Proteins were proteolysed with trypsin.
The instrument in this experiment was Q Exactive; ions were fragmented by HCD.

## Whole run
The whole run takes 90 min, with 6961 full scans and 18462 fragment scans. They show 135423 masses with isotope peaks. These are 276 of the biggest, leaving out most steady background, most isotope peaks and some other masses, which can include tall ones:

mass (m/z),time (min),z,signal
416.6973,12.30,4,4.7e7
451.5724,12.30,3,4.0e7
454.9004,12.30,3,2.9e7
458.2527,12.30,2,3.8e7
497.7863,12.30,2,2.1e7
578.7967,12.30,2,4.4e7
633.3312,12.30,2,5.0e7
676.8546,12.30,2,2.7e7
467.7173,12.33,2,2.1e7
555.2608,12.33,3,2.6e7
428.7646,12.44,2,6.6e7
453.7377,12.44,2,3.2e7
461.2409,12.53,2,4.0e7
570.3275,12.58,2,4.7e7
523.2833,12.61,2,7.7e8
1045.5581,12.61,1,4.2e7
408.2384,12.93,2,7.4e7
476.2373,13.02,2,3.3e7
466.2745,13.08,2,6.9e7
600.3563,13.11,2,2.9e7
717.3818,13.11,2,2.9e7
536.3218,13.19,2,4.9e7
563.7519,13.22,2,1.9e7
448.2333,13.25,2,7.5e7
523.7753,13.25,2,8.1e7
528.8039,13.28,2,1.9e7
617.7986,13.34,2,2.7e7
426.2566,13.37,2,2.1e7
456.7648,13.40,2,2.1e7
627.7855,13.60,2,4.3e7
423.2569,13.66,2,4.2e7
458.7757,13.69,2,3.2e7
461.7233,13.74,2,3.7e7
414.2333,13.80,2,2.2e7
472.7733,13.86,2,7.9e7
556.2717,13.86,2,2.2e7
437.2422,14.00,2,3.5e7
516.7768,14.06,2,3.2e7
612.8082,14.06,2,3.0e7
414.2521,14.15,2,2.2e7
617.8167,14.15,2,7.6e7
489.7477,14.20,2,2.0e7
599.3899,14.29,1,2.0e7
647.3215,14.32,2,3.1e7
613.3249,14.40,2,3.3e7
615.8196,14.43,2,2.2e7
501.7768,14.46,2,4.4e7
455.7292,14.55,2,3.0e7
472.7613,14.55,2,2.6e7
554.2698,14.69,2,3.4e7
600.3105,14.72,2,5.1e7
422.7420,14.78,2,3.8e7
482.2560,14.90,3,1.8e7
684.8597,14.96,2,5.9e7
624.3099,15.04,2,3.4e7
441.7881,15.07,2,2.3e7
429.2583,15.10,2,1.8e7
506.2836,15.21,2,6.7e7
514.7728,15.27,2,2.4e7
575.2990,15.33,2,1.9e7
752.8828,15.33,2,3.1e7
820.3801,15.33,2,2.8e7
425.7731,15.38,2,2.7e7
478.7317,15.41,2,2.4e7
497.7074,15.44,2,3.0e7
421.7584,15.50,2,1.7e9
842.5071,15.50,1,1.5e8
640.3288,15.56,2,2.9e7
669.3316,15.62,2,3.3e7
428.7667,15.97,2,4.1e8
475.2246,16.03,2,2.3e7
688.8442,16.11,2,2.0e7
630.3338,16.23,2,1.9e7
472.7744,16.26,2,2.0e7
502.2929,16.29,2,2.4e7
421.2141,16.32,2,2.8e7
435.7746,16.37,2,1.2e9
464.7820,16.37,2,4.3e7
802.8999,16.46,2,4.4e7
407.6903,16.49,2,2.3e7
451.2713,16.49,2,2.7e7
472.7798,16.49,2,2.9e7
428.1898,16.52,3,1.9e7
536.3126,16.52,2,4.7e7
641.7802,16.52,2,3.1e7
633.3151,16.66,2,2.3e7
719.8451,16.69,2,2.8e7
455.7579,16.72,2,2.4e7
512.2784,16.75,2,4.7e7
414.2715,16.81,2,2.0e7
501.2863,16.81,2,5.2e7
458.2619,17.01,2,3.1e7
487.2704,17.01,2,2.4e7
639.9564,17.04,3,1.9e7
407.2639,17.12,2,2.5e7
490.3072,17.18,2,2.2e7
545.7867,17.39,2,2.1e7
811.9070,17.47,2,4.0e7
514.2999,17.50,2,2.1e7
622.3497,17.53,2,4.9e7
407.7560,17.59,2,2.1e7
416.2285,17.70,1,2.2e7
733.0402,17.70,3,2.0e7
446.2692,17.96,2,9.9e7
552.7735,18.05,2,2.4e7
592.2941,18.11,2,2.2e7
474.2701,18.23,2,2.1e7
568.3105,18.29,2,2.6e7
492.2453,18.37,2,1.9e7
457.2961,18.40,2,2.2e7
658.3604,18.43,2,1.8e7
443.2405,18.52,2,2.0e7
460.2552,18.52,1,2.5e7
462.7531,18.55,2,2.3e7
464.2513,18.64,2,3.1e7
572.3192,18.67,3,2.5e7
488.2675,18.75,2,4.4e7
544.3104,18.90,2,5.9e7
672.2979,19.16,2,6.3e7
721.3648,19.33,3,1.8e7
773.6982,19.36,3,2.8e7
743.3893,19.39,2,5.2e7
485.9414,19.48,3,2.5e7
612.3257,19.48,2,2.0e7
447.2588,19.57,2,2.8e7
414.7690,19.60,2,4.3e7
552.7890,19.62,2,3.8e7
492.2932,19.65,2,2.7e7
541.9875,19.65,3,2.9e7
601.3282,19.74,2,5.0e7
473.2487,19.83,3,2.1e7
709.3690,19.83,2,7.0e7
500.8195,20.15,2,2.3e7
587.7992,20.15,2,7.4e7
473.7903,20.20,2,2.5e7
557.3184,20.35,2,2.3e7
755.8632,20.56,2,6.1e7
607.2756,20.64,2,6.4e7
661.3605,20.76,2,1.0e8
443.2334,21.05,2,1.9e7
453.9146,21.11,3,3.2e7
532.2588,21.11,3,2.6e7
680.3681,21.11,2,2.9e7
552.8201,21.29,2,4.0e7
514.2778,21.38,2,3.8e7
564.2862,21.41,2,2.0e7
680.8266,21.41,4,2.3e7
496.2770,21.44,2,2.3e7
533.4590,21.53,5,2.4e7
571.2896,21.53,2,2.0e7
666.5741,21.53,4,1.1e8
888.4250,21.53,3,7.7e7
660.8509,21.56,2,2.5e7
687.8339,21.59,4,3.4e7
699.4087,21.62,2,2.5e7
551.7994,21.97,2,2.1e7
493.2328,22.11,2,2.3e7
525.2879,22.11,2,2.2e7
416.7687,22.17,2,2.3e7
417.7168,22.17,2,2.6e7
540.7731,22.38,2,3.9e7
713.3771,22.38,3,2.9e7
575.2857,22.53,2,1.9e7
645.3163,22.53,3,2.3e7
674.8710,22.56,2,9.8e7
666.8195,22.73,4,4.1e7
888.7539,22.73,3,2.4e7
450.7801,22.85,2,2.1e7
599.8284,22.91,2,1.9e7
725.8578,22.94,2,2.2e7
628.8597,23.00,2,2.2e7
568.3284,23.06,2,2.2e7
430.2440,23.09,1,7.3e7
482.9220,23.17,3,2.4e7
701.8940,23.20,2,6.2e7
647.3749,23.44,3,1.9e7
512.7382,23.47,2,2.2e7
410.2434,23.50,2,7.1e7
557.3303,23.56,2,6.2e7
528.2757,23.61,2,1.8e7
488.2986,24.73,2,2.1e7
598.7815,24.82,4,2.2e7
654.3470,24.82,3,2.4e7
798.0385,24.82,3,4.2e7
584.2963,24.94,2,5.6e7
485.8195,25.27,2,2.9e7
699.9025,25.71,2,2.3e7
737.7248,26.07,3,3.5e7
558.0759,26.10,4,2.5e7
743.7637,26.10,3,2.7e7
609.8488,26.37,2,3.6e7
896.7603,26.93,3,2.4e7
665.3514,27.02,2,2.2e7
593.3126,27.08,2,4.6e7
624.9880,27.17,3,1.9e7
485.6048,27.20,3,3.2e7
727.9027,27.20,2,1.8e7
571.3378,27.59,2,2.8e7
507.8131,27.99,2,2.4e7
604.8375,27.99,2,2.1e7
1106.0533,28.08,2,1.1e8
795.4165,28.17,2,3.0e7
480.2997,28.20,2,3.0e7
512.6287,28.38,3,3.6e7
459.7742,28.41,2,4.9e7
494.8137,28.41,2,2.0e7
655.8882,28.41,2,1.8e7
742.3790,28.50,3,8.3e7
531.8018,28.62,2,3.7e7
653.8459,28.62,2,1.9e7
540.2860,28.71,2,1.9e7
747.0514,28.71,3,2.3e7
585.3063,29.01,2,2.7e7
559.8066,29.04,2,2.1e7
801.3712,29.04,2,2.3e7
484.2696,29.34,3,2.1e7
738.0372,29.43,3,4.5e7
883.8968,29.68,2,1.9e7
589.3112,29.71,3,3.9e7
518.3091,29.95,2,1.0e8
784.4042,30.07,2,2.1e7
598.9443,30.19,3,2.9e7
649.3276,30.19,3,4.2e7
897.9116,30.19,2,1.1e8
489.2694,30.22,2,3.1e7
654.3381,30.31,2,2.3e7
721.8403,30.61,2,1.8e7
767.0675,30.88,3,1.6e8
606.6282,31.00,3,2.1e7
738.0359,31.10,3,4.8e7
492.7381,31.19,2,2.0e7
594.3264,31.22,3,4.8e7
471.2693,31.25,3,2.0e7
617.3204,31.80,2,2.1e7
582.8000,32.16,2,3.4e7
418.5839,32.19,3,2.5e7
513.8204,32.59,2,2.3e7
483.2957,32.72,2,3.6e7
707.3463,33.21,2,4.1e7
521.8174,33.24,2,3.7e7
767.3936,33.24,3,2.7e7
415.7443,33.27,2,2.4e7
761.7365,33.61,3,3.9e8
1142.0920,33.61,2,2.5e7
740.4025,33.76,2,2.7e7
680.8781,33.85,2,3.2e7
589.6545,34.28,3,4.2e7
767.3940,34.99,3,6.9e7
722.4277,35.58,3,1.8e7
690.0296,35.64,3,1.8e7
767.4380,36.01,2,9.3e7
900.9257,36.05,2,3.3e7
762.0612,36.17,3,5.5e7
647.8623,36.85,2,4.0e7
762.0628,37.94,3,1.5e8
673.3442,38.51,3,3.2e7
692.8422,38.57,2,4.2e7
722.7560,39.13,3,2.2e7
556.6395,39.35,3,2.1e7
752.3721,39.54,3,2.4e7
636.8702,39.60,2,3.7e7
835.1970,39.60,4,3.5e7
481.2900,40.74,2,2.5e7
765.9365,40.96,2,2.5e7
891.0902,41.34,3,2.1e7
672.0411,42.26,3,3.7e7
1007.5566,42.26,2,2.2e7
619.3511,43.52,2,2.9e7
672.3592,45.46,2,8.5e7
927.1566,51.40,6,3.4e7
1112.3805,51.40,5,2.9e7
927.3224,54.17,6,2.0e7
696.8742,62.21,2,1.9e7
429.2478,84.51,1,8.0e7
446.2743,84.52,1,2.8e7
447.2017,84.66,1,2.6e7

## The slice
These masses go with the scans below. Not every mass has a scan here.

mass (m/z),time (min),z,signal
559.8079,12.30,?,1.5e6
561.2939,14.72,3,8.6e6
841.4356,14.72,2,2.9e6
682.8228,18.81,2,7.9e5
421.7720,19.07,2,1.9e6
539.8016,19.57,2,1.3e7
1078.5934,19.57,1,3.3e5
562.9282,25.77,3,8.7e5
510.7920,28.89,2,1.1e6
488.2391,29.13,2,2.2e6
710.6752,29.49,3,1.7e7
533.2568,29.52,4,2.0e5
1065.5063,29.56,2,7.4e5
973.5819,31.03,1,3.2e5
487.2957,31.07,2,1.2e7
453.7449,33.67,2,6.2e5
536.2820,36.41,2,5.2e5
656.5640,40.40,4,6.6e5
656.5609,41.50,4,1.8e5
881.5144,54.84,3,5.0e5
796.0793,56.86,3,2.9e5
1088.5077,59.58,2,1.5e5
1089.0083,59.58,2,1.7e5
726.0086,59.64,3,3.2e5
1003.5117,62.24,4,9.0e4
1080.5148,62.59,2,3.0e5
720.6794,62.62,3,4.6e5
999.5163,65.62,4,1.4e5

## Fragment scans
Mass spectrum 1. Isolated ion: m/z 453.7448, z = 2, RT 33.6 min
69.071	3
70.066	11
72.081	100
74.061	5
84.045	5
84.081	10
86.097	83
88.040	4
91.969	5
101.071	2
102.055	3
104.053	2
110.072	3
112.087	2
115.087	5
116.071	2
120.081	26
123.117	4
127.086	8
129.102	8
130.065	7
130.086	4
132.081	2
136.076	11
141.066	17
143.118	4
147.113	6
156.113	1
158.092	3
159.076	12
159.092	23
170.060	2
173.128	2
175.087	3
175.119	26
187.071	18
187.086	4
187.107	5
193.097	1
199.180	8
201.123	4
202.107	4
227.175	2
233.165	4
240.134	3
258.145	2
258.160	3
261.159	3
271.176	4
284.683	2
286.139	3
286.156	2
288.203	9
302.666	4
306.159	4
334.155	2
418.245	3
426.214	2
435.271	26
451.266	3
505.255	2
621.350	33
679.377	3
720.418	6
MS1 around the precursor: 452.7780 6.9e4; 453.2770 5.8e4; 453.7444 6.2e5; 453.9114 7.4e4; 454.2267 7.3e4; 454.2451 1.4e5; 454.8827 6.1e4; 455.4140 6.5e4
Proposed peptide: ADVWFLR
ID confidence: 98%
Competing matches: none
Fragment assignments: imm(V) 72.08, imm(L/I) 86.10, imm(D) 88.04, imm(R-NH3) 112.09, imm(F) 120.08, y1-NH3 158.09, a2 159.08, imm(W) 159.09, y1 175.12, b2 187.07, internal FL-CO 233.17, a3 258.15, internal VW-CO 258.16, internal FL 261.16, y2-NH3 271.18, b3 286.14, internal VW 286.16, y2 288.20, y4-NH3(2+) 302.67, internal WF-CO 306.16, internal WF 334.16, y3-NH3 418.25, y3 435.27, y4 621.35, y5 720.42

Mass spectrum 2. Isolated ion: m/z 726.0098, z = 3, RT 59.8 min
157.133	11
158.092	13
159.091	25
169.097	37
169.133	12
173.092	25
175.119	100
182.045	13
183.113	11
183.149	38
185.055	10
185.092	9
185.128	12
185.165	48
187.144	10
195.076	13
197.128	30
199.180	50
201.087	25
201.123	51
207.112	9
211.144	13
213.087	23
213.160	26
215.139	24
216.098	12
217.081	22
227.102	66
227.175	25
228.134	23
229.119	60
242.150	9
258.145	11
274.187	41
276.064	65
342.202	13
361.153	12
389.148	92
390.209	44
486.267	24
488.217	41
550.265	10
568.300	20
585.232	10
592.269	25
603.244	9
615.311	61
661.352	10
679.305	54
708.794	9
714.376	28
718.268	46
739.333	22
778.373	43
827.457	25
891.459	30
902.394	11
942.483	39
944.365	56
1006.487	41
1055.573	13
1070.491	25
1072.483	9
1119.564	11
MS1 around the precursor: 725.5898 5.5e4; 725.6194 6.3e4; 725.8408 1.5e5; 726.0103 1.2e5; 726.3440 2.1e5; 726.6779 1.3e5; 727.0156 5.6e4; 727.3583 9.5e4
Proposed peptide: C[Carbamidomethyl]DLVDDPELIDLVEM[Oxidation]EVR
ID confidence: 99%
Competing matches: none
Fragment assignments: y1-NH3 158.09, y1 175.12, y2 274.19, b2 276.06, internal LID 342.20, a3 361.15, b3 389.15, y4-CH4SO 486.27, b4 488.22, y4 550.27, internal PELID 568.30, b5-H2O 585.23, b5 603.24, y5-CH4SO 615.31, y5 679.31, y6-CH4SO 714.38, b6 718.27, y6 778.37, y7-CH4SO 827.46, y7 891.46, y8-CH4SO 942.48, b8 944.37, y8 1006.49, y9-CH4SO 1055.57, y9 1119.56

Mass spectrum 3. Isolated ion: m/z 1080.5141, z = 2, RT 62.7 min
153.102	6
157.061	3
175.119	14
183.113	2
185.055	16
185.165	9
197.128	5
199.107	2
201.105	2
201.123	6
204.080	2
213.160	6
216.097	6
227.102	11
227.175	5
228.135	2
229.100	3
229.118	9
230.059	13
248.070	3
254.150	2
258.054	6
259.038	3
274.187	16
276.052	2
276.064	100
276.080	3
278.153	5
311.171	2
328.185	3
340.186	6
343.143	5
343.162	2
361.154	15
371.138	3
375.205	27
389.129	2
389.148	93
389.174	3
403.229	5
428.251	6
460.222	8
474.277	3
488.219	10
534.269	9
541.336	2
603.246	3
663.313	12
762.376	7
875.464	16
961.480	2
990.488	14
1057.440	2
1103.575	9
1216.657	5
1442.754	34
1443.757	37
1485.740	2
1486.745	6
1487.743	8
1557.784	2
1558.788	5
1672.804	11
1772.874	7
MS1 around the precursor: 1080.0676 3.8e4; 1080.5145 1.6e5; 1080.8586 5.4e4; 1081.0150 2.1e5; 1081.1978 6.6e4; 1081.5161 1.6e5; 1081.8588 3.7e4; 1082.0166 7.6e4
Compared with scan 2, this peptide measures about 15.99 Da lighter. Recurring here: scan 2's b2, b3, b4, b5, y1 and y2. Moved by the same mass: scan 2's y4 to 534.27, y5 to 663.31, y6 to 762.38, y7 to 875.46, y8 to 990.49.
Proposed peptide: C[Carbamidomethyl]DLVDDPELIDLVEMEVR
ID confidence: 99%
Competing matches: none
Fragment assignments: y1 175.12, internal LV-CO 185.17, internal PE-CO 199.11, internal DL-CO 201.12, internal LV 213.16, internal PE 227.10, internal LI 227.18, internal DL 229.12, a2 248.07, b2-H2O 258.05, y2 274.19, b2 276.06, internal DLV 328.19, internal PEL 340.19, a3 361.15, b3-H2O 371.14, b3 389.15, y3 403.23, a4 460.22, b4 488.22, y4 534.27, b5 603.25, y5 663.31, y6 762.38, y7 875.46, y8 990.49, b9 1057.44, y9 1103.58, y10 1216.66, y12 1442.75, y12 M+1 1443.76, y13 1557.78, y14 1672.80

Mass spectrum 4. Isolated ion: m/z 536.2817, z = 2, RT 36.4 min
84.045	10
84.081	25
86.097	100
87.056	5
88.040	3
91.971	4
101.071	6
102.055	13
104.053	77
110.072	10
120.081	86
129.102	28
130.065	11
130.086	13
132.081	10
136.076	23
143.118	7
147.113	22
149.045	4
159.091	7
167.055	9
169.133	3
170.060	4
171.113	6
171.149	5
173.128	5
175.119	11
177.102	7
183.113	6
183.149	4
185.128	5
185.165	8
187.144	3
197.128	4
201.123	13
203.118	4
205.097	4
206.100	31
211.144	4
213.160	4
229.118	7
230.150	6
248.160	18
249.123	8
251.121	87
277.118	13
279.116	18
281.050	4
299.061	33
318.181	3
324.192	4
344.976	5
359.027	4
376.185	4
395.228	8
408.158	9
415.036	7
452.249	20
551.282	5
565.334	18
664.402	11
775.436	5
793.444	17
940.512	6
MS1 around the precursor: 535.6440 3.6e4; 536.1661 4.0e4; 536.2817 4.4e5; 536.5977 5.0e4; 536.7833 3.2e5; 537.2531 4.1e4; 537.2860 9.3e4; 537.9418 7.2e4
Proposed peptide: MFEVLGFTK
ID confidence: 99%
Competing matches: none
Fragment assignments: imm(E-H2O) 84.05, imm(K-NH3) 84.08, imm(L/I) 86.10, imm(E) 102.06, imm(M) 104.05, imm(F) 120.08, y1-H2O 129.10, y1-NH3 130.09, internal LG-CO 143.12, y1 147.11, internal LG 171.11, internal GF-CO 177.10, internal VL-CO 185.17, internal EV-CO 201.12, internal GF 205.10, internal VL 213.16, internal EV 229.12, y2-H2O 230.15, y2 248.16, internal FT 249.12, a2 251.12, internal FE 277.12, b2 279.12, internal LGF 318.18, y6-NH3(2+) 324.19, internal FEV 376.19, y3 395.23, b3 408.16, y4 452.25, y5 565.33, y6 664.40, y7-H2O 775.44, y7 793.44, y8 940.51

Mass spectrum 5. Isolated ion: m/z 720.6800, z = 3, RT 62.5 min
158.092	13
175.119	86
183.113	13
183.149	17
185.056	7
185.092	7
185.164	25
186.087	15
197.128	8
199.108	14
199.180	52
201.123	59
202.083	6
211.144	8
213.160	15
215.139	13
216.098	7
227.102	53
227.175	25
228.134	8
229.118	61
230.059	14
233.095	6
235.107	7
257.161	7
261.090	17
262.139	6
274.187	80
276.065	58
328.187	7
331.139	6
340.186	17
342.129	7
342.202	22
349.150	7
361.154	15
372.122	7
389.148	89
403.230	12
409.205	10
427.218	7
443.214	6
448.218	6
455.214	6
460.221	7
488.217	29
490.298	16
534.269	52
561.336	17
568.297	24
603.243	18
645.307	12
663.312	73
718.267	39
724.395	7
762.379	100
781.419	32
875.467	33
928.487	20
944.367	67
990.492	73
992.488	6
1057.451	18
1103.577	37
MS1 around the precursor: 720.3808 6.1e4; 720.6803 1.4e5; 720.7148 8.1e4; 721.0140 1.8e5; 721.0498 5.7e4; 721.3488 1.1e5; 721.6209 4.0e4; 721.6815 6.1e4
The same neutral mass as scan 3, in a different charge state and at about the same time. Recurring here: scan 3's y2, y3, y4, y5, y6, y7, y8 and y9.
Proposed peptide: C[Carbamidomethyl]DLVDDPELIDLVEMEVR
ID confidence: 99%
Competing matches: none
Fragment assignments: y1-NH3 158.09, y1 175.12, internal LV-CO 185.16, internal PE-CO 199.11, internal LI-CO 199.18, internal DL-CO 201.12, internal LV 213.16, internal PE 227.10, internal LI 227.18, internal DL 229.12, internal EM-CO 233.10, y2-NH3 257.16, internal EM 261.09, y2 274.19, b2 276.07, internal DLV 328.19, internal PEL 340.19, internal DPE 342.13, internal LID 342.20, a3 361.15, b3 389.15, y3 403.23, internal DLVD 443.21, internal DPEL 455.21, a4 460.22, b4 488.22, y4 534.27, internal PELID 568.30, b5 603.24, y5-H2O 645.31, y5 663.31, b6 718.27, y6 762.38, y7 875.47, b8 944.37, y8 990.49, b9 1057.45, y9 1103.58

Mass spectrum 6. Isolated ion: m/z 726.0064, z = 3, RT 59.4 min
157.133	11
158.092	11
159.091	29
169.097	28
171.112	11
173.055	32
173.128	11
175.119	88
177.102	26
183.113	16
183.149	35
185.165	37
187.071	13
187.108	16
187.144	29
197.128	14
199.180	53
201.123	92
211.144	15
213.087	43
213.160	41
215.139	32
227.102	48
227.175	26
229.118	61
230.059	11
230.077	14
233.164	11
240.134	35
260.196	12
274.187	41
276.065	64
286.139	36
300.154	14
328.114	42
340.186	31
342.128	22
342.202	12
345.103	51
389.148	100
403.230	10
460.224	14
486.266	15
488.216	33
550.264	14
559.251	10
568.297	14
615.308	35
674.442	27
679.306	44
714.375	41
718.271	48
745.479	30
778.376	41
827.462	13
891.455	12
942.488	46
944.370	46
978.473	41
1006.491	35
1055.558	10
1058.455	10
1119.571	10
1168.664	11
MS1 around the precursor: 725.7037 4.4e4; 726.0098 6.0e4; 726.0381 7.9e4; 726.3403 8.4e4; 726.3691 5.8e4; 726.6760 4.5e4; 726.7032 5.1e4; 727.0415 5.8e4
Same precursor as scan 2 and at about the same time. Recurring here: that scan's y1, y2, y4, y5, y6, y7, y8 and y9.
Proposed peptide: C[Carbamidomethyl]DLVDDPELIDLVEM[Oxidation]EVR
ID confidence: 90%
Competing matches: none
Fragment assignments: y1-NH3 158.09, y1 175.12, y2 274.19, b2 276.07, internal DDP 328.11, internal PEL 340.19, internal DPE 342.13, internal LID 342.20, b3 389.15, y3 403.23, a4 460.22, y4-CH4SO 486.27, b4 488.22, y4 550.26, internal PELID 568.30, y5-CH4SO 615.31, y5 679.31, y6-CH4SO 714.38, b6 718.27, y6 778.38, y7-CH4SO 827.46, y7 891.46, y8-CH4SO 942.49, b8 944.37, y8 1006.49, y9 1119.57, y10-CH4SO 1168.66

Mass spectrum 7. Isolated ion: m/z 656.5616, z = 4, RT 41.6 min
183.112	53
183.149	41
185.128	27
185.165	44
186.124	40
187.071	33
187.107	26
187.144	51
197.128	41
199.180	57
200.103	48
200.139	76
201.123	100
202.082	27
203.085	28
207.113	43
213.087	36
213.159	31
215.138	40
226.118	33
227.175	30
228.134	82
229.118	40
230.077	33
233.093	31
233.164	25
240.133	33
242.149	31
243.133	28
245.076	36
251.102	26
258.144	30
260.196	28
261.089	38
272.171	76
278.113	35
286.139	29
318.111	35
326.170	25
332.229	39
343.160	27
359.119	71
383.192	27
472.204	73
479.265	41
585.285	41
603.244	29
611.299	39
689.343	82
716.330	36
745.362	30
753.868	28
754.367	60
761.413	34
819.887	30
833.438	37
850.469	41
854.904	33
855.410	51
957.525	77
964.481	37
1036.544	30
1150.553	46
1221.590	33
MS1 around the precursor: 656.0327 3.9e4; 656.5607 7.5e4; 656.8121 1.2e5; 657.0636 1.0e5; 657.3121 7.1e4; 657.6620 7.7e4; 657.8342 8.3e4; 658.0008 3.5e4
Proposed peptide: INDEIMAQAMEGVAWMEKEN[Deamidated]GKK
ID confidence: 95%
Competing matches: none
Fragment assignments: a2 200.14, b2 228.13, internal EGV 286.14, internal MEG 318.11, y3 332.23, b3 343.16, internal NDE 359.12, b4 472.20, b5 585.29, y10(2+) 611.30, y12(2+) 689.34, b6 716.33, y13(2+) 753.87, y7 833.44, y15(2+) 854.90, y15(2+) M+1 855.41, y8 964.48, y9 1150.55, y10 1221.59

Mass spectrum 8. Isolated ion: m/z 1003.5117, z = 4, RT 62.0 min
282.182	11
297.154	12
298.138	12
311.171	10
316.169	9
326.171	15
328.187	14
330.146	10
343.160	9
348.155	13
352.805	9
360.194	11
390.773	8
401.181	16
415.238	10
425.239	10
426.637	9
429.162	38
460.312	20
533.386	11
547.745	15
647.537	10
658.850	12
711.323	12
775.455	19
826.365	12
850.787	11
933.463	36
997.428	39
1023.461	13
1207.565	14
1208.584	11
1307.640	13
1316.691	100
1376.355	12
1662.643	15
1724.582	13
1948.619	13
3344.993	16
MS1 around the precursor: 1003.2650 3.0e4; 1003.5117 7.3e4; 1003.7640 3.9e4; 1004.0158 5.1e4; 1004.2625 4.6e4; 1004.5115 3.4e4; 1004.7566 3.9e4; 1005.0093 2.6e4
Proposed peptide: GIASM[Oxidation]YAATDPLVIVDGAPYSASLSNIPTDDIESVTVLK selected as M+1
ID confidence: 50%
Competing matches: GIASM[Oxidation]YAATDPLVIVDGAPYSASLSN[Deamidated]IPTDDIESVTVLK, probability 10%
The 1 Da shift has two readings: isotope or deamidation.
Fragment assignments (top candidate): b4-H2O 311.17, internal DPL 326.17, internal IVD 328.19, internal PYS-H2O 330.15, internal VDGA 343.16, internal PYS 348.16, internal DPLV 425.24, internal PTDD 429.16, y4 460.31, y12(2+) 658.85, y7 775.46, b10 997.43, b12 1207.57, y12 1316.69

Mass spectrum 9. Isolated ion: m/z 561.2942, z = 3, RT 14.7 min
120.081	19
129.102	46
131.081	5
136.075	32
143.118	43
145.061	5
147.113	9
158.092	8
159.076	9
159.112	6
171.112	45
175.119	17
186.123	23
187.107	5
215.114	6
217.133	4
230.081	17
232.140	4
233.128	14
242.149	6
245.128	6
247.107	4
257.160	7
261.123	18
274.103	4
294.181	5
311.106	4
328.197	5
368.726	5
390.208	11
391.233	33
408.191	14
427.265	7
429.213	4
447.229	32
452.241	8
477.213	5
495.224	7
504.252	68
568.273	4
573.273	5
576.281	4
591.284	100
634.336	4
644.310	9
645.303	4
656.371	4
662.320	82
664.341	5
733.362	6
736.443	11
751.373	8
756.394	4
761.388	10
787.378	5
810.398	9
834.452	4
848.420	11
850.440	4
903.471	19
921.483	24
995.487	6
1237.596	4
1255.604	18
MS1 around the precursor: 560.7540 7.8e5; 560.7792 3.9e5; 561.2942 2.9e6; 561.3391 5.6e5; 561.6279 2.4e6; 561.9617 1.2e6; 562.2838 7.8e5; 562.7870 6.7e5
Proposed peptide: VAAGKPYFSVASGGGTGR
ID confidence: 99%
Competing matches: none
Fragment assignments: imm(F) 120.08, internal AS-CO 131.08, imm(Y) 136.08, a2 143.12, internal SG 145.06, y1-NH3 158.09, internal AS 159.08, internal SV-CO 159.11, b2 171.11, y1 175.12, internal GK 186.12, internal SV 187.11, y2-NH3 215.11, y2 232.14, internal PY-CO 233.13, b3 242.15, internal AGK 257.16, internal PY 261.12, internal AAGK 328.20, y4 390.21, internal PYF 408.19, b5 427.27, y5 447.23, b9-H2O(2+) 452.24, internal PYFS 495.22, y6 504.25, y7-H2O 573.27, y7 591.28, y8-H2O 644.31, y8 662.32, y9 761.39, b8 834.45, y10 848.42, b9-H2O 903.47, b9 921.48, y11 995.49, y13-H2O 1237.60, y13 1255.60

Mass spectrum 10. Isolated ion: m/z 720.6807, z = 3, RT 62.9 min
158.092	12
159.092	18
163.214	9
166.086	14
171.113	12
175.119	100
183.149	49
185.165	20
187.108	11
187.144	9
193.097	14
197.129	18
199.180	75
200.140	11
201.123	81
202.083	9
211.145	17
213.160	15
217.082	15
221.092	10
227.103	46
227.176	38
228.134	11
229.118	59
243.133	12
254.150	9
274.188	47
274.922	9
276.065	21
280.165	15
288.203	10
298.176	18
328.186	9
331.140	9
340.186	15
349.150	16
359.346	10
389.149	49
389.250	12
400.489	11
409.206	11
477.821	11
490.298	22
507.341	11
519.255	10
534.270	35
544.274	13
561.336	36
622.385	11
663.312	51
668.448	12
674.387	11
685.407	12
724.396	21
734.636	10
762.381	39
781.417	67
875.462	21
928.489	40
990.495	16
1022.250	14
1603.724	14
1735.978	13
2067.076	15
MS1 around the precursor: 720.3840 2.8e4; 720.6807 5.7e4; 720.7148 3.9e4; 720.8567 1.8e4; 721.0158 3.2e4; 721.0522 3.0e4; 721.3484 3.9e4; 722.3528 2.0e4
Same precursor as scan 5 and at about the same time. Shared peaks include that scan's b3, y1, y2, y4, y5, y6, y7 and y8.
Proposed peptide: C[Carbamidomethyl]DLVDDPELIDLVEMEVR
ID confidence: 99%
Competing matches: none
Fragment assignments: y1-NH3 158.09, y1 175.12, y2 274.19, b2 276.07, internal DLV 328.19, internal PEL 340.19, b3 389.15, y4 534.27, y5 663.31, y6 762.38, y7 875.46, y8 990.50

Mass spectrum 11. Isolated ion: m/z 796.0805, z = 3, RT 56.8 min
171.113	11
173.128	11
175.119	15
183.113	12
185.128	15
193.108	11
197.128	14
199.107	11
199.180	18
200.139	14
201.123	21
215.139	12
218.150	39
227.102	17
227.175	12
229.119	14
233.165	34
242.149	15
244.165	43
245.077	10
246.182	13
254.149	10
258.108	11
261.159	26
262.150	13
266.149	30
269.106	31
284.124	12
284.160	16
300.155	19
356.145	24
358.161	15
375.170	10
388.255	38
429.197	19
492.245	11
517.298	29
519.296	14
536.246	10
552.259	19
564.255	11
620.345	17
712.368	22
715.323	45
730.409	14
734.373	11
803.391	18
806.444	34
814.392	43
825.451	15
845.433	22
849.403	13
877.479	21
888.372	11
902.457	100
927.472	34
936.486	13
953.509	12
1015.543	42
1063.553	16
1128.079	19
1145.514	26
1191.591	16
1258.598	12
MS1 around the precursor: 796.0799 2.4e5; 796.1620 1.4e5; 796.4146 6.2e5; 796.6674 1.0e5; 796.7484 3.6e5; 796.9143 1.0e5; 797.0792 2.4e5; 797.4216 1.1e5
Proposed peptide: LADELGC[Carbamidomethyl]EVTGLLLGDNVEGIAK
ID confidence: 99%
Competing matches: none
Fragment assignments: b2 185.13, y2-H2O 200.14, y2-NH3 201.12, y2 218.15, internal GIA 242.15, b3 300.16, internal DEL 358.16, y4 388.26, b4 429.20, y5 517.30, y7 730.41, y8 845.43, b8 888.37, y9 902.46, y10 1015.54, b11 1145.51, b12 1258.60

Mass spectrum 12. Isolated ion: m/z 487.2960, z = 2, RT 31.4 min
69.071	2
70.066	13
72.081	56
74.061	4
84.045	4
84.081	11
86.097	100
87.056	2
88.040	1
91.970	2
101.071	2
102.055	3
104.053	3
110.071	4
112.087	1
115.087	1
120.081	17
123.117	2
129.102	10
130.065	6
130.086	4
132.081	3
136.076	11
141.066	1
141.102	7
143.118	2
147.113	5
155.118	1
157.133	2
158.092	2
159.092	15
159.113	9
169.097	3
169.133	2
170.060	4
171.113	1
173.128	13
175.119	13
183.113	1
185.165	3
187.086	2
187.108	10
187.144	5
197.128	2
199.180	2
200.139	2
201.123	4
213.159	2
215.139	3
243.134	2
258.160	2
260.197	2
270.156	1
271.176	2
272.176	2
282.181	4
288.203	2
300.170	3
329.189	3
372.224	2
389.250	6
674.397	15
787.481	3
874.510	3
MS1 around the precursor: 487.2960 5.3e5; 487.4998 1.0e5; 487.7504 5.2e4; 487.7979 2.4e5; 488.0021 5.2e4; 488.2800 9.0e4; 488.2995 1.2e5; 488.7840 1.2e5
Proposed peptide: VSIWVTLR
ID confidence: 98%
Competing matches: none
Fragment assignments: imm(V) 72.08, imm(T) 74.06, imm(L/I) 86.10, imm(R-NH3) 112.09, y1-NH3 158.09, imm(W) 159.09, a2 159.11, b2-H2O 169.10, internal SI-CO 173.13, y1 175.12, internal SI-H2O 183.11, b2 187.11, internal TL-CO 187.14, internal TL-H2O 197.13, internal SI 201.12, internal TL 215.14, y2-NH3 271.18, internal IW-CO 272.18, b3-H2O 282.18, y2 288.20, internal IW 300.17, y5-NH3(2+) 329.19, y3-NH3 372.22, y3 389.25, y5 674.40, y6 787.48, y7 874.51

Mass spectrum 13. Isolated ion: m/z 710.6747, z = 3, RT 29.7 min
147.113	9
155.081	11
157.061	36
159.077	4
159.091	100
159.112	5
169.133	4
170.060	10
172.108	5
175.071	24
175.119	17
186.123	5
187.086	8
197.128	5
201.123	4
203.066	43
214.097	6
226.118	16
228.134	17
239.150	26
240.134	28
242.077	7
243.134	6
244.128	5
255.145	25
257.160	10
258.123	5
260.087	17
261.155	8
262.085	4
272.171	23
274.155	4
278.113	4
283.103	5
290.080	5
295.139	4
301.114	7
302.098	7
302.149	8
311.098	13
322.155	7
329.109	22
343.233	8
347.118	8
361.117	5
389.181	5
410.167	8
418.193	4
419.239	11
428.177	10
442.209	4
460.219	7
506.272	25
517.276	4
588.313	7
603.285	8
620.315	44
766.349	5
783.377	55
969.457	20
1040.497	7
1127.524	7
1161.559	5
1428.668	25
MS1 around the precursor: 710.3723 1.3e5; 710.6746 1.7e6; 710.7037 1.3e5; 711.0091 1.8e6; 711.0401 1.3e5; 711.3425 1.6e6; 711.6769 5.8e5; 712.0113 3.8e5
Proposed peptide: SDGSVQKPGFSAWYNSFPR
ID confidence: 99%
Competing matches: none
Fragment assignments: internal PG 155.08, internal SA 159.08, imm(W) 159.09, a2 175.07, y1 175.12, b2 203.07, internal GSV-H2O 226.12, internal VQ 228.13, b3-H2O 242.08, internal GSV 244.13, y2-NH3 255.15, internal QK 257.16, internal AW 258.12, b3 260.09, y2 272.17, internal YN 278.11, y5-NH3(2+) 302.15, b4-H2O 329.11, b4 347.12, internal PGFS 389.18, y3 419.24, b5-H2O 428.18, internal PGFSA 460.22, y4 506.27, y5-NH3 603.29, y5 620.32, y6-NH3 766.35, y6 783.38, y7 969.46, y8 1040.50, y9 1127.52, b12 1161.56, y12 1428.67

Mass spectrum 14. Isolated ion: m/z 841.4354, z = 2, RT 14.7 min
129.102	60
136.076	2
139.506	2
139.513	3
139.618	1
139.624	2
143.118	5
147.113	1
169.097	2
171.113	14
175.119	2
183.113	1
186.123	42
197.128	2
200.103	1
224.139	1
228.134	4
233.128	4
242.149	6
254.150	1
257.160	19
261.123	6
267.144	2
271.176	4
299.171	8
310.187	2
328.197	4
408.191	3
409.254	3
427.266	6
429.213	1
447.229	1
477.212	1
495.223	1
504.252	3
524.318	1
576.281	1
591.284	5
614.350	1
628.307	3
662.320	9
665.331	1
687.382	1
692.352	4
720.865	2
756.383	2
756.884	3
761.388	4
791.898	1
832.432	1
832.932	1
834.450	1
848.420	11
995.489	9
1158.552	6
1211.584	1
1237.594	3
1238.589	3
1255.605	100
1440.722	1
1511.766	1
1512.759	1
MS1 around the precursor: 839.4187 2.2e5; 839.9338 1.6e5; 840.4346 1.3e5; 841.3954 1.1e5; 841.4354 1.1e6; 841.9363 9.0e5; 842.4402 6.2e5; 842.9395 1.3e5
The same neutral mass as scan 9, at another charge and at about the same time. The peaks in common include that scan's y5, y6, y7, y8, y9, y10, y11 and y13.
Proposed peptide: VAAGKPYFSVASGGGTGR
ID confidence: 99%
Competing matches: none
Fragment assignments: imm(Y) 136.08, a2 143.12, b2 171.11, y1 175.12, internal GK 186.12, internal AAG 200.10, b3-H2O 224.14, internal PY-CO 233.13, b3 242.15, internal AGK 257.16, internal PY 261.12, a4 271.18, b4 299.17, internal AAGK 328.20, internal PYF 408.19, b5-H2O 409.25, b5 427.27, y5 447.23, internal PYFS 495.22, y6 504.25, b6 524.32, y7 591.28, y13(2+) 628.31, y8 662.32, internal PYFSVA 665.33, b7 687.38, y14(2+) 692.35, y15(2+) 720.87, y16(2+) 756.38, y16(2+) M+1 756.88, y9 761.39, y17(2+) 791.90, precursor-H2O(2+) 832.43, precursor-H2O(2+) M+1 832.93, b8 834.45, y10 848.42, y11 995.49, y12 1158.55, y13-H2O 1237.59, y13-NH3 1238.59, y13 1255.61, y15 1440.72, y16 1511.77, y16 M+1 1512.76

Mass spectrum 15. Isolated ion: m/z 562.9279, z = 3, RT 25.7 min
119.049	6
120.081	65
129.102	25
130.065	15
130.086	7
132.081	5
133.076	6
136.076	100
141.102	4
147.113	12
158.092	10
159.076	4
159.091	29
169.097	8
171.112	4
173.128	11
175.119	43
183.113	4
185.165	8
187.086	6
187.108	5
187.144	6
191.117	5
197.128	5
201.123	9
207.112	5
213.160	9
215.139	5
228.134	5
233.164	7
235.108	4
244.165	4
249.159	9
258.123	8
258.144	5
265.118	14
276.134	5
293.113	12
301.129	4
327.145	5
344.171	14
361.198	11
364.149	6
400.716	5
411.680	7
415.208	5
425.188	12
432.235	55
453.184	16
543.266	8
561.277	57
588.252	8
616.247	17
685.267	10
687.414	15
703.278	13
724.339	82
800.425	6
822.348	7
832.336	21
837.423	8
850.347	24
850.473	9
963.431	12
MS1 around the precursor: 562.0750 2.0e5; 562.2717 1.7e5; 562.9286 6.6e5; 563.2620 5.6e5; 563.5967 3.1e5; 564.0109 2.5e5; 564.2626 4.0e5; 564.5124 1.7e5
Proposed peptide: SNNHYSFIYEAWR
ID confidence: 99%
Competing matches: none
Fragment assignments: imm(F) 120.08, imm(Y) 136.08, y1-NH3 158.09, imm(W) 159.09, y1 175.12, internal SF-CO 207.11, internal SF 235.11, internal AW 258.12, internal YE-CO 265.12, internal YE 293.11, internal HY 301.13, y2-NH3 344.17, y2 361.20, internal YEA 364.15, y3-NH3 415.21, a4 425.19, y3 432.24, b4 453.18, y4-H2O 543.27, y4 561.28, a5 588.25, b5 616.25, b6-H2O 685.27, b6 703.28, y5 724.34, a7 822.35, b7-H2O 832.34, y6 837.42, b7 850.35, b8 963.43

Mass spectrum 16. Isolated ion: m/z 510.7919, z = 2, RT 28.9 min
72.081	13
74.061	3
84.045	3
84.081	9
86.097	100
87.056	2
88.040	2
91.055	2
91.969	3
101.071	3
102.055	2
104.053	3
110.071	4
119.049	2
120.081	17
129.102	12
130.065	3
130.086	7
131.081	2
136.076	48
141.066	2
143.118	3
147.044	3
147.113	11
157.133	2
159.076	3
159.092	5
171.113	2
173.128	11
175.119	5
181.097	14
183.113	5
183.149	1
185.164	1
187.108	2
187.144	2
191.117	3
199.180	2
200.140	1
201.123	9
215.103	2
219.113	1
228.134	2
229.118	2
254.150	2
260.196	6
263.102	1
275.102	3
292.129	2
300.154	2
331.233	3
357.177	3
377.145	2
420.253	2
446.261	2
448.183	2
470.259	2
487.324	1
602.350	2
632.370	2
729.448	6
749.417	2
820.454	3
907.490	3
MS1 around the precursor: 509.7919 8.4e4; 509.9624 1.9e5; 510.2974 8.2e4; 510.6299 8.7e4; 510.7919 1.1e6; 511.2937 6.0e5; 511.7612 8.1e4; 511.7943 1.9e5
Proposed peptide: ISAFDNILK
ID confidence: 98%
Competing matches: none
Fragment assignments: imm(K-NH3) 84.08, imm(L/I) 86.10, imm(N) 87.06, imm(D) 88.04, imm(F) 120.08, y1-H2O 129.10, y1-NH3 130.09, internal SA-CO 131.08, internal SA-H2O 141.07, y1 147.11, internal SA 159.08, a2 173.13, b2-H2O 183.11, internal AF-CO 191.12, internal NI-CO 200.14, b2 201.12, internal AF 219.11, internal NI 228.13, b3-H2O 254.15, y2 260.20, internal FD 263.10, internal FDN 377.15, internal AFDN 448.18, y4 487.32, y5 602.35, y6 749.42, y7 820.45, y8 907.49

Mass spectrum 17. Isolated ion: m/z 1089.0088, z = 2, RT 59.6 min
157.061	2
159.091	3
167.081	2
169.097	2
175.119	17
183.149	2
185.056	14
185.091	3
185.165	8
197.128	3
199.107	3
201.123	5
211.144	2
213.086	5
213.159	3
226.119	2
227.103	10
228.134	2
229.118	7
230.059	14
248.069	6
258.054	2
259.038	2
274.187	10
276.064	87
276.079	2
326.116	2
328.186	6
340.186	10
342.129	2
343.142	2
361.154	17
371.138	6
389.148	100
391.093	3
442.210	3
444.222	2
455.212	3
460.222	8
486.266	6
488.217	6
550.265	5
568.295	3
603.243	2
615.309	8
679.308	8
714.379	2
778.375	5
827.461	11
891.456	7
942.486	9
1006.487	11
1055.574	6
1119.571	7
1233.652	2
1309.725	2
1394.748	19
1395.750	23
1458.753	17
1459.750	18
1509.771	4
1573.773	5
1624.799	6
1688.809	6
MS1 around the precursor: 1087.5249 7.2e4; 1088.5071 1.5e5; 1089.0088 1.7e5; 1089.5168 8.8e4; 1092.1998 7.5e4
Proposed peptide: C[Carbamidomethyl]DLVDDPELIDLVEM[Oxidation]EVR selected as M+1
ID confidence: 99%
Competing matches: none
Fragment assignments: y1 175.12, internal DP-CO 185.09, internal LV-CO 185.17, internal PE-CO 199.11, internal DL-CO 201.12, internal DP 213.09, internal LV 213.16, internal PE 227.10, internal DL 229.12, a2 248.07, b2-H2O 258.05, y2 274.19, b2 276.06, internal DLV 328.19, internal PEL 340.19, internal DPE 342.13, a3 361.15, b3-H2O 371.14, b3 389.15, internal DPEL 455.21, a4 460.22, y4-CH4SO 486.27, b4 488.22, y4 550.27, internal PELID 568.30, b5 603.24, y5-CH4SO 615.31, y5 679.31, y6-CH4SO 714.38, y6 778.38, y7-CH4SO 827.46, y7 891.46, y8-CH4SO 942.49, y8 1006.49, y9-CH4SO 1055.57, y9 1119.57, y12-CH4SO 1394.75, y12-CH4SO M+1 1395.75, y12 1458.75, y12 M+1 1459.75, y13-CH4SO 1509.77, y13 1573.77, y14-CH4SO 1624.80, y14 1688.81

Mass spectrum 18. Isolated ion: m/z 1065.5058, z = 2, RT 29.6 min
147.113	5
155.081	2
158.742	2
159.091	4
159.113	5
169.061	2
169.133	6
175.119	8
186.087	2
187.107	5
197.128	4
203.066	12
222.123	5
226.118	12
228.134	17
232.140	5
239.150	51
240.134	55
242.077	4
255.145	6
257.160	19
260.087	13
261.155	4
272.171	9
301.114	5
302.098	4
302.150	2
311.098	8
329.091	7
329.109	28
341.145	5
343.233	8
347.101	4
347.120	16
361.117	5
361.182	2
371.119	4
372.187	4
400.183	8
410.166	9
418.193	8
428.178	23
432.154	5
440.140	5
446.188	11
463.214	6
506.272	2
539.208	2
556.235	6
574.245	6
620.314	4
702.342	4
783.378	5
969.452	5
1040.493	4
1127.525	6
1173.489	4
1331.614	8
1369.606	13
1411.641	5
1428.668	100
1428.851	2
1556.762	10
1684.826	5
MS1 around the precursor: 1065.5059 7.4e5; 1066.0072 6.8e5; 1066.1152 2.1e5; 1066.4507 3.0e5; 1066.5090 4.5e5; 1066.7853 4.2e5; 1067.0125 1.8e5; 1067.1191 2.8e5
Same neutral mass as scan 13, at another charge and at about the same time. The peaks in common include scan 13's y2, y4, y5, y6, y7, y8, y9 and y12.
Proposed peptide: SDGSVQKPGFSAWYNSFPR
ID confidence: 99%
Competing matches: none
Fragment assignments: internal PG 155.08, imm(W) 159.09, internal SV-CO 159.11, y1 175.12, internal SV 187.11, b2 203.07, internal VQ 228.13, b3-H2O 242.08, y2-NH3 255.15, internal QK 257.16, b3 260.09, y2 272.17, internal PGF 302.15, b4-H2O 329.11, b4 347.12, internal GSVQ 372.19, a5 418.19, b5-H2O 428.18, b5 446.19, y4 506.27, b6-H2O 556.24, b6 574.25, y5 620.31, b7 702.34, y6 783.38, y7 969.45, y8 1040.49, y9 1127.53, y11 1331.61, y12-NH3 1411.64, y12 1428.67, y13 1556.76, y14 1684.83
Likely co-fragmented peptide: EGC[Carbamidomethyl]VC[Carbamidomethyl]DAGFVLSGDTC[Carbamidomethyl]VPVGQC[Carbamidomethyl]GC[Carbamidomethyl]LHEGR (3+), giving y2 232.14, b3 347.10, y3 361.18, y10 1173.49, y12 1369.61

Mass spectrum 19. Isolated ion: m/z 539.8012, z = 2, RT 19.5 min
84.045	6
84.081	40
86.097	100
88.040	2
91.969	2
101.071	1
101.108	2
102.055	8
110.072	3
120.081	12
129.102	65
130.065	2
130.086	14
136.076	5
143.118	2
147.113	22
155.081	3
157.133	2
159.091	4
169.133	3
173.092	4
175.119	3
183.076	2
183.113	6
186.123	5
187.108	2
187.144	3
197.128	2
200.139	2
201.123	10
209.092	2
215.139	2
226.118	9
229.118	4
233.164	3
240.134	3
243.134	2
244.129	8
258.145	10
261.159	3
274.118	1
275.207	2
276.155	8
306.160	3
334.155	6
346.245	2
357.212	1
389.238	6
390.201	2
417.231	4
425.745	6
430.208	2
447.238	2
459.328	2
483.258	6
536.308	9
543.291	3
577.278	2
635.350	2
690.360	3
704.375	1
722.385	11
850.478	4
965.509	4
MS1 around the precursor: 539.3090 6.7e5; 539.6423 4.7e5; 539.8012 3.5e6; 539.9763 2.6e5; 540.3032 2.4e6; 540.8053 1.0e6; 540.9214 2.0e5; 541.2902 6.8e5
Proposed peptide: IDKWFLEK
ID confidence: 99%
Competing matches: none
Fragment assignments: imm(E-H2O) 84.05, imm(K-NH3) 84.08, imm(L/I) 86.10, imm(D) 88.04, imm(K) 101.11, imm(E) 102.06, imm(F) 120.08, y1-H2O 129.10, y1-NH3 130.09, y1 147.11, imm(W) 159.09, a2 201.12, internal LE-CO 215.14, b2 229.12, internal FL-CO 233.16, internal LE 243.13, internal DK 244.13, y2-H2O 258.15, internal FL 261.16, y2 276.16, internal WF-CO 306.16, internal WF 334.16, b3 357.21, y3 389.24, internal FLE 390.20, y6-NH3(2+) 417.23, y6(2+) 425.75, internal DKW 430.21, internal WFL 447.24, y7(2+) 483.26, y4 536.31, b4 543.29, internal DKWF 577.28, b5 690.36, y5-H2O 704.38, y5 722.39, y6 850.48, y7 965.51

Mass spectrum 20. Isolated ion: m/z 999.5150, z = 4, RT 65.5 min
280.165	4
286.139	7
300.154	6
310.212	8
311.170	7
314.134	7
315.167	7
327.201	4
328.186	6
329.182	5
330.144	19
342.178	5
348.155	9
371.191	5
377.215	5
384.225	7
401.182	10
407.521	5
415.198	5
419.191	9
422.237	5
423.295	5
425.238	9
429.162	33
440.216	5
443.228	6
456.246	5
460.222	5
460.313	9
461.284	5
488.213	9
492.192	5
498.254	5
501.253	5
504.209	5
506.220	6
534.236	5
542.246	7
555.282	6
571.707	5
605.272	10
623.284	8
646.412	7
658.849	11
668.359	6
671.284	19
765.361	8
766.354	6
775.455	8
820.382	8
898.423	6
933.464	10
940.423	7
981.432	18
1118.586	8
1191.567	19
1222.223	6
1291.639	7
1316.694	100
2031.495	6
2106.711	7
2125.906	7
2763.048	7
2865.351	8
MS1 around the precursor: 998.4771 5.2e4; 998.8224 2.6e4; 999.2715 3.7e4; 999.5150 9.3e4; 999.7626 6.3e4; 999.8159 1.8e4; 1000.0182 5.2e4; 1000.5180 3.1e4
Proposed peptide: GIASMYAATDPLVIVDGAPYSASLSNIPTDDIESVTVLK selected as M+1
ID confidence: 85%
Competing matches: GIASMYAATDPLVIVDGAPYSASLSN[Deamidated]IPTDDIESVTVLK, probability 5%
The 1 Da shift has two readings: isotope or deamidation.
Fragment assignments (top candidate): internal PLV 310.21, b4-H2O 311.17, internal TDP 314.13, internal LSN 315.17, internal IVD 328.19, b4 329.18, internal PYS-H2O 330.14, internal PYS 348.16, internal APYS 419.19, internal PLVI 423.30, internal DPLV 425.24, internal PTDD 429.16, b5 460.22, y4 460.31, internal PTDDI 542.25, b6-H2O 605.27, b6 623.28, y6 646.41, y12(2+) 658.85, internal PTDDIE 671.28, b8 765.36, y7 775.46, b10 981.43, y10 1118.59, b12 1191.57, y12 1316.69

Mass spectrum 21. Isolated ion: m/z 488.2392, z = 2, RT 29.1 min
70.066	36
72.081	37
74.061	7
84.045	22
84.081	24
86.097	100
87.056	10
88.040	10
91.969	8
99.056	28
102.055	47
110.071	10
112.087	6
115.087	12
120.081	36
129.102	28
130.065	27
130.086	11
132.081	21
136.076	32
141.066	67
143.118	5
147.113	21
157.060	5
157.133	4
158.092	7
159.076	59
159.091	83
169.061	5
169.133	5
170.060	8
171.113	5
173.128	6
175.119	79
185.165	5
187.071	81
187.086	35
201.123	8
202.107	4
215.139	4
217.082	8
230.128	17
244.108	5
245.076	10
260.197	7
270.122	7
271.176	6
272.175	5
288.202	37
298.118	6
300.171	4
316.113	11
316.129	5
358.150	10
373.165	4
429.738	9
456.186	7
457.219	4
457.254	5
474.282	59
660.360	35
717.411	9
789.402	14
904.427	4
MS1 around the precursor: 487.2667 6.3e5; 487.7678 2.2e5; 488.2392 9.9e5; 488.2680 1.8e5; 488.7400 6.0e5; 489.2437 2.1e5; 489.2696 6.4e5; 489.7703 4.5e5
Proposed peptide: ADEWWLR
ID confidence: 99%
Competing matches: none
Fragment assignments: imm(E-H2O) 84.05, imm(L/I) 86.10, imm(D) 88.04, imm(E) 102.06, imm(R-NH3) 112.09, y1-NH3 158.09, a2 159.08, imm(W) 159.09, b2-H2O 169.06, y1 175.12, b2 187.07, internal DE-CO 217.08, internal DE 245.08, y2-NH3 271.18, internal WL-CO 272.18, y2 288.20, internal EW-H2O 298.12, internal WL 300.17, b3 316.11, internal EW 316.13, internal WW 373.17, y3-NH3 457.25, y3 474.28, y4 660.36, y5 789.40, y6 904.43

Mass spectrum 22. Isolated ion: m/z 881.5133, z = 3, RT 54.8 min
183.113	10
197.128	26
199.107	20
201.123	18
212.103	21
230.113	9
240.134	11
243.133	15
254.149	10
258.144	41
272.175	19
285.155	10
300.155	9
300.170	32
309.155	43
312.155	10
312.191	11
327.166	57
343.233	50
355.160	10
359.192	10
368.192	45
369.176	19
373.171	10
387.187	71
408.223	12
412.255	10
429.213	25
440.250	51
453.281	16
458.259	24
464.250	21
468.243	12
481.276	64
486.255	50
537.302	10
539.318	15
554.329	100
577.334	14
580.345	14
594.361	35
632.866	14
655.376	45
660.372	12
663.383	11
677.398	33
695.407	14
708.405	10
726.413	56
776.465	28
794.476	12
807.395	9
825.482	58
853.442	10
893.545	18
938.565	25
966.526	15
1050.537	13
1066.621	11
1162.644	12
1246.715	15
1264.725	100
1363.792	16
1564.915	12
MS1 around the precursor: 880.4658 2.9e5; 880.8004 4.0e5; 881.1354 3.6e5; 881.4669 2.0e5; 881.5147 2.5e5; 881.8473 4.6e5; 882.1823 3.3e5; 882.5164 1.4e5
Proposed peptide: SGIEVPVGNIITVVPTQLVATPNPVK
ID confidence: 99%
Competing matches: none
Fragment assignments: internal TV-H2O 183.11, internal VP 197.13, internal PT 199.11, internal TV 201.12, internal PN 212.10, internal TQ 230.11, b3-H2O 240.13, internal IE 243.13, internal PVG 254.15, b3 258.14, internal GNI 285.16, internal GIE 300.16, internal PNP 309.16, internal PTQ 327.17, y3 343.23, a4 359.19, internal PVGN 368.19, b4-H2O 369.18, b4 387.19, internal PNPV 408.22, internal QLVA 412.26, y4-NH3 440.25, a5 458.26, b5-H2O 468.24, internal PVGNI 481.28, b5 486.26, y5-NH3 537.30, internal PTQLV 539.32, y5 554.33, internal PVGNII 594.36, y12(2+) 632.87, y6 655.38, y7-H2O 708.41, y7 726.41, y8 825.48, b9 853.44, y9 938.57, b10 966.53, y10 1066.62, b12-H2O 1162.64, y12-H2O 1246.72, y12 1264.73, y13 1363.79

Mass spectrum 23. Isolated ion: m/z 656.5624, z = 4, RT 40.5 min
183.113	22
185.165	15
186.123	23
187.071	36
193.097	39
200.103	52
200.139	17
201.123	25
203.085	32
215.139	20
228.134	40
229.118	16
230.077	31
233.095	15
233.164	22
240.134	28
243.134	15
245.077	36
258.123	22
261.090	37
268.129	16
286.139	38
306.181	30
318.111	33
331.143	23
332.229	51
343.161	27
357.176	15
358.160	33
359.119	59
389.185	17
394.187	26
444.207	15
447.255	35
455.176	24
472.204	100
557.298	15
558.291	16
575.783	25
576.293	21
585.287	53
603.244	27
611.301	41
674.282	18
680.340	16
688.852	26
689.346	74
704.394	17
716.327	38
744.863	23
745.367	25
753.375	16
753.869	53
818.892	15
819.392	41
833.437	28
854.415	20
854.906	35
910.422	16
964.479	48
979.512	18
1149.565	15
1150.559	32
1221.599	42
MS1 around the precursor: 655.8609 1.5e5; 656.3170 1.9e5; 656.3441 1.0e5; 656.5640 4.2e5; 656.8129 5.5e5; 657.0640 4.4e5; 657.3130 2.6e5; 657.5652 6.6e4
The same precursor as scan 7. The peaks in common include scan 7's y7, y8, y9, y10, y10(2+), y12(2+), y13(2+) and y15(2+).
Proposed peptide: INDEIMAQAMEGVAWMEKEN[Deamidated]GKK
ID confidence: 99%
Competing matches: none
Fragment assignments: internal GK 186.12, internal EG 187.07, internal AQ 200.10, a2 200.14, internal MA 203.09, internal EI-CO 215.14, b2 228.13, internal ND 230.08, internal ME-CO 233.10, internal EI 243.13, internal DE 245.08, internal AW 258.12, internal ME 261.09, internal EGV-H2O 268.13, internal EGV 286.14, internal MEG 318.11, internal MAQ 331.14, y3 332.23, b3 343.16, internal EGVA 357.18, internal DEI 358.16, internal NDE 359.12, internal MEK 389.19, a4 444.21, y4 447.26, b4-NH3 455.18, b4 472.20, y5-H2O 558.29, y9(2+) 575.78, y5 576.29, b5 585.29, y10(2+) 611.30, y12-H2O(2+) 680.34, y12(2+) 689.35, y6 704.39, b6 716.33, y13-H2O(2+) 744.86, y13-H2O(2+) M+1 745.37, y13(2+) 753.87, y14(2+) 819.39, y7 833.44, y15(2+) 854.91, y16-NH3(2+) 910.42, y8 964.48, y9 1150.56, y10 1221.60

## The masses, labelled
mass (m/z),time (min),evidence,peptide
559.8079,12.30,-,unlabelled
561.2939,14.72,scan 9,VAAGKPYFSVASGGGTGR
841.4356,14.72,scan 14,VAAGKPYFSVASGGGTGR
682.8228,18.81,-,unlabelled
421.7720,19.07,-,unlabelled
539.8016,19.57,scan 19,IDKWFLEK
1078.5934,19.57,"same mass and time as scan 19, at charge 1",IDKWFLEK
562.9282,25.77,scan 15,SNNHYSFIYEAWR
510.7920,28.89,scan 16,ISAFDNILK
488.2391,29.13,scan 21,ADEWWLR
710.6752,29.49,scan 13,SDGSVQKPGFSAWYNSFPR
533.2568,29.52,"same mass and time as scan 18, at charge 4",SDGSVQKPGFSAWYNSFPR
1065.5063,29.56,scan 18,SDGSVQKPGFSAWYNSFPR
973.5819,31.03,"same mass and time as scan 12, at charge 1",VSIWVTLR
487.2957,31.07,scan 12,VSIWVTLR
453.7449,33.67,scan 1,ADVWFLR
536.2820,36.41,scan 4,MFEVLGFTK
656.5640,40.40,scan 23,INDEIMAQAMEGVAWMEKEN[Deamidated]GKK
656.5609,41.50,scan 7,INDEIMAQAMEGVAWMEKEN[Deamidated]GKK
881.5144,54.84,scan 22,SGIEVPVGNIITVVPTQLVATPNPVK
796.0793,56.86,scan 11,LADELGC[Carbamidomethyl]EVTGLLLGDNVEGIAK
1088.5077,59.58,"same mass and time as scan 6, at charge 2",C[Carbamidomethyl]DLVDDPELIDLVEM[Oxidation]EVR
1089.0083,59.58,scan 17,C[Carbamidomethyl]DLVDDPELIDLVEM[Oxidation]EVR selected as M+1
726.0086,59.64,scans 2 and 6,C[Carbamidomethyl]DLVDDPELIDLVEM[Oxidation]EVR
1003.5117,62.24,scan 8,GIASM[Oxidation]YAATDPLVIVDGAPYSASLSNIPTDDIESVTVLK selected as M+1 (uncertain)
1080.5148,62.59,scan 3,C[Carbamidomethyl]DLVDDPELIDLVEMEVR
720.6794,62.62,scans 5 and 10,C[Carbamidomethyl]DLVDDPELIDLVEMEVR
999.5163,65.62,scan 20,GIASMYAATDPLVIVDGAPYSASLSNIPTDDIESVTVLK selected as M+1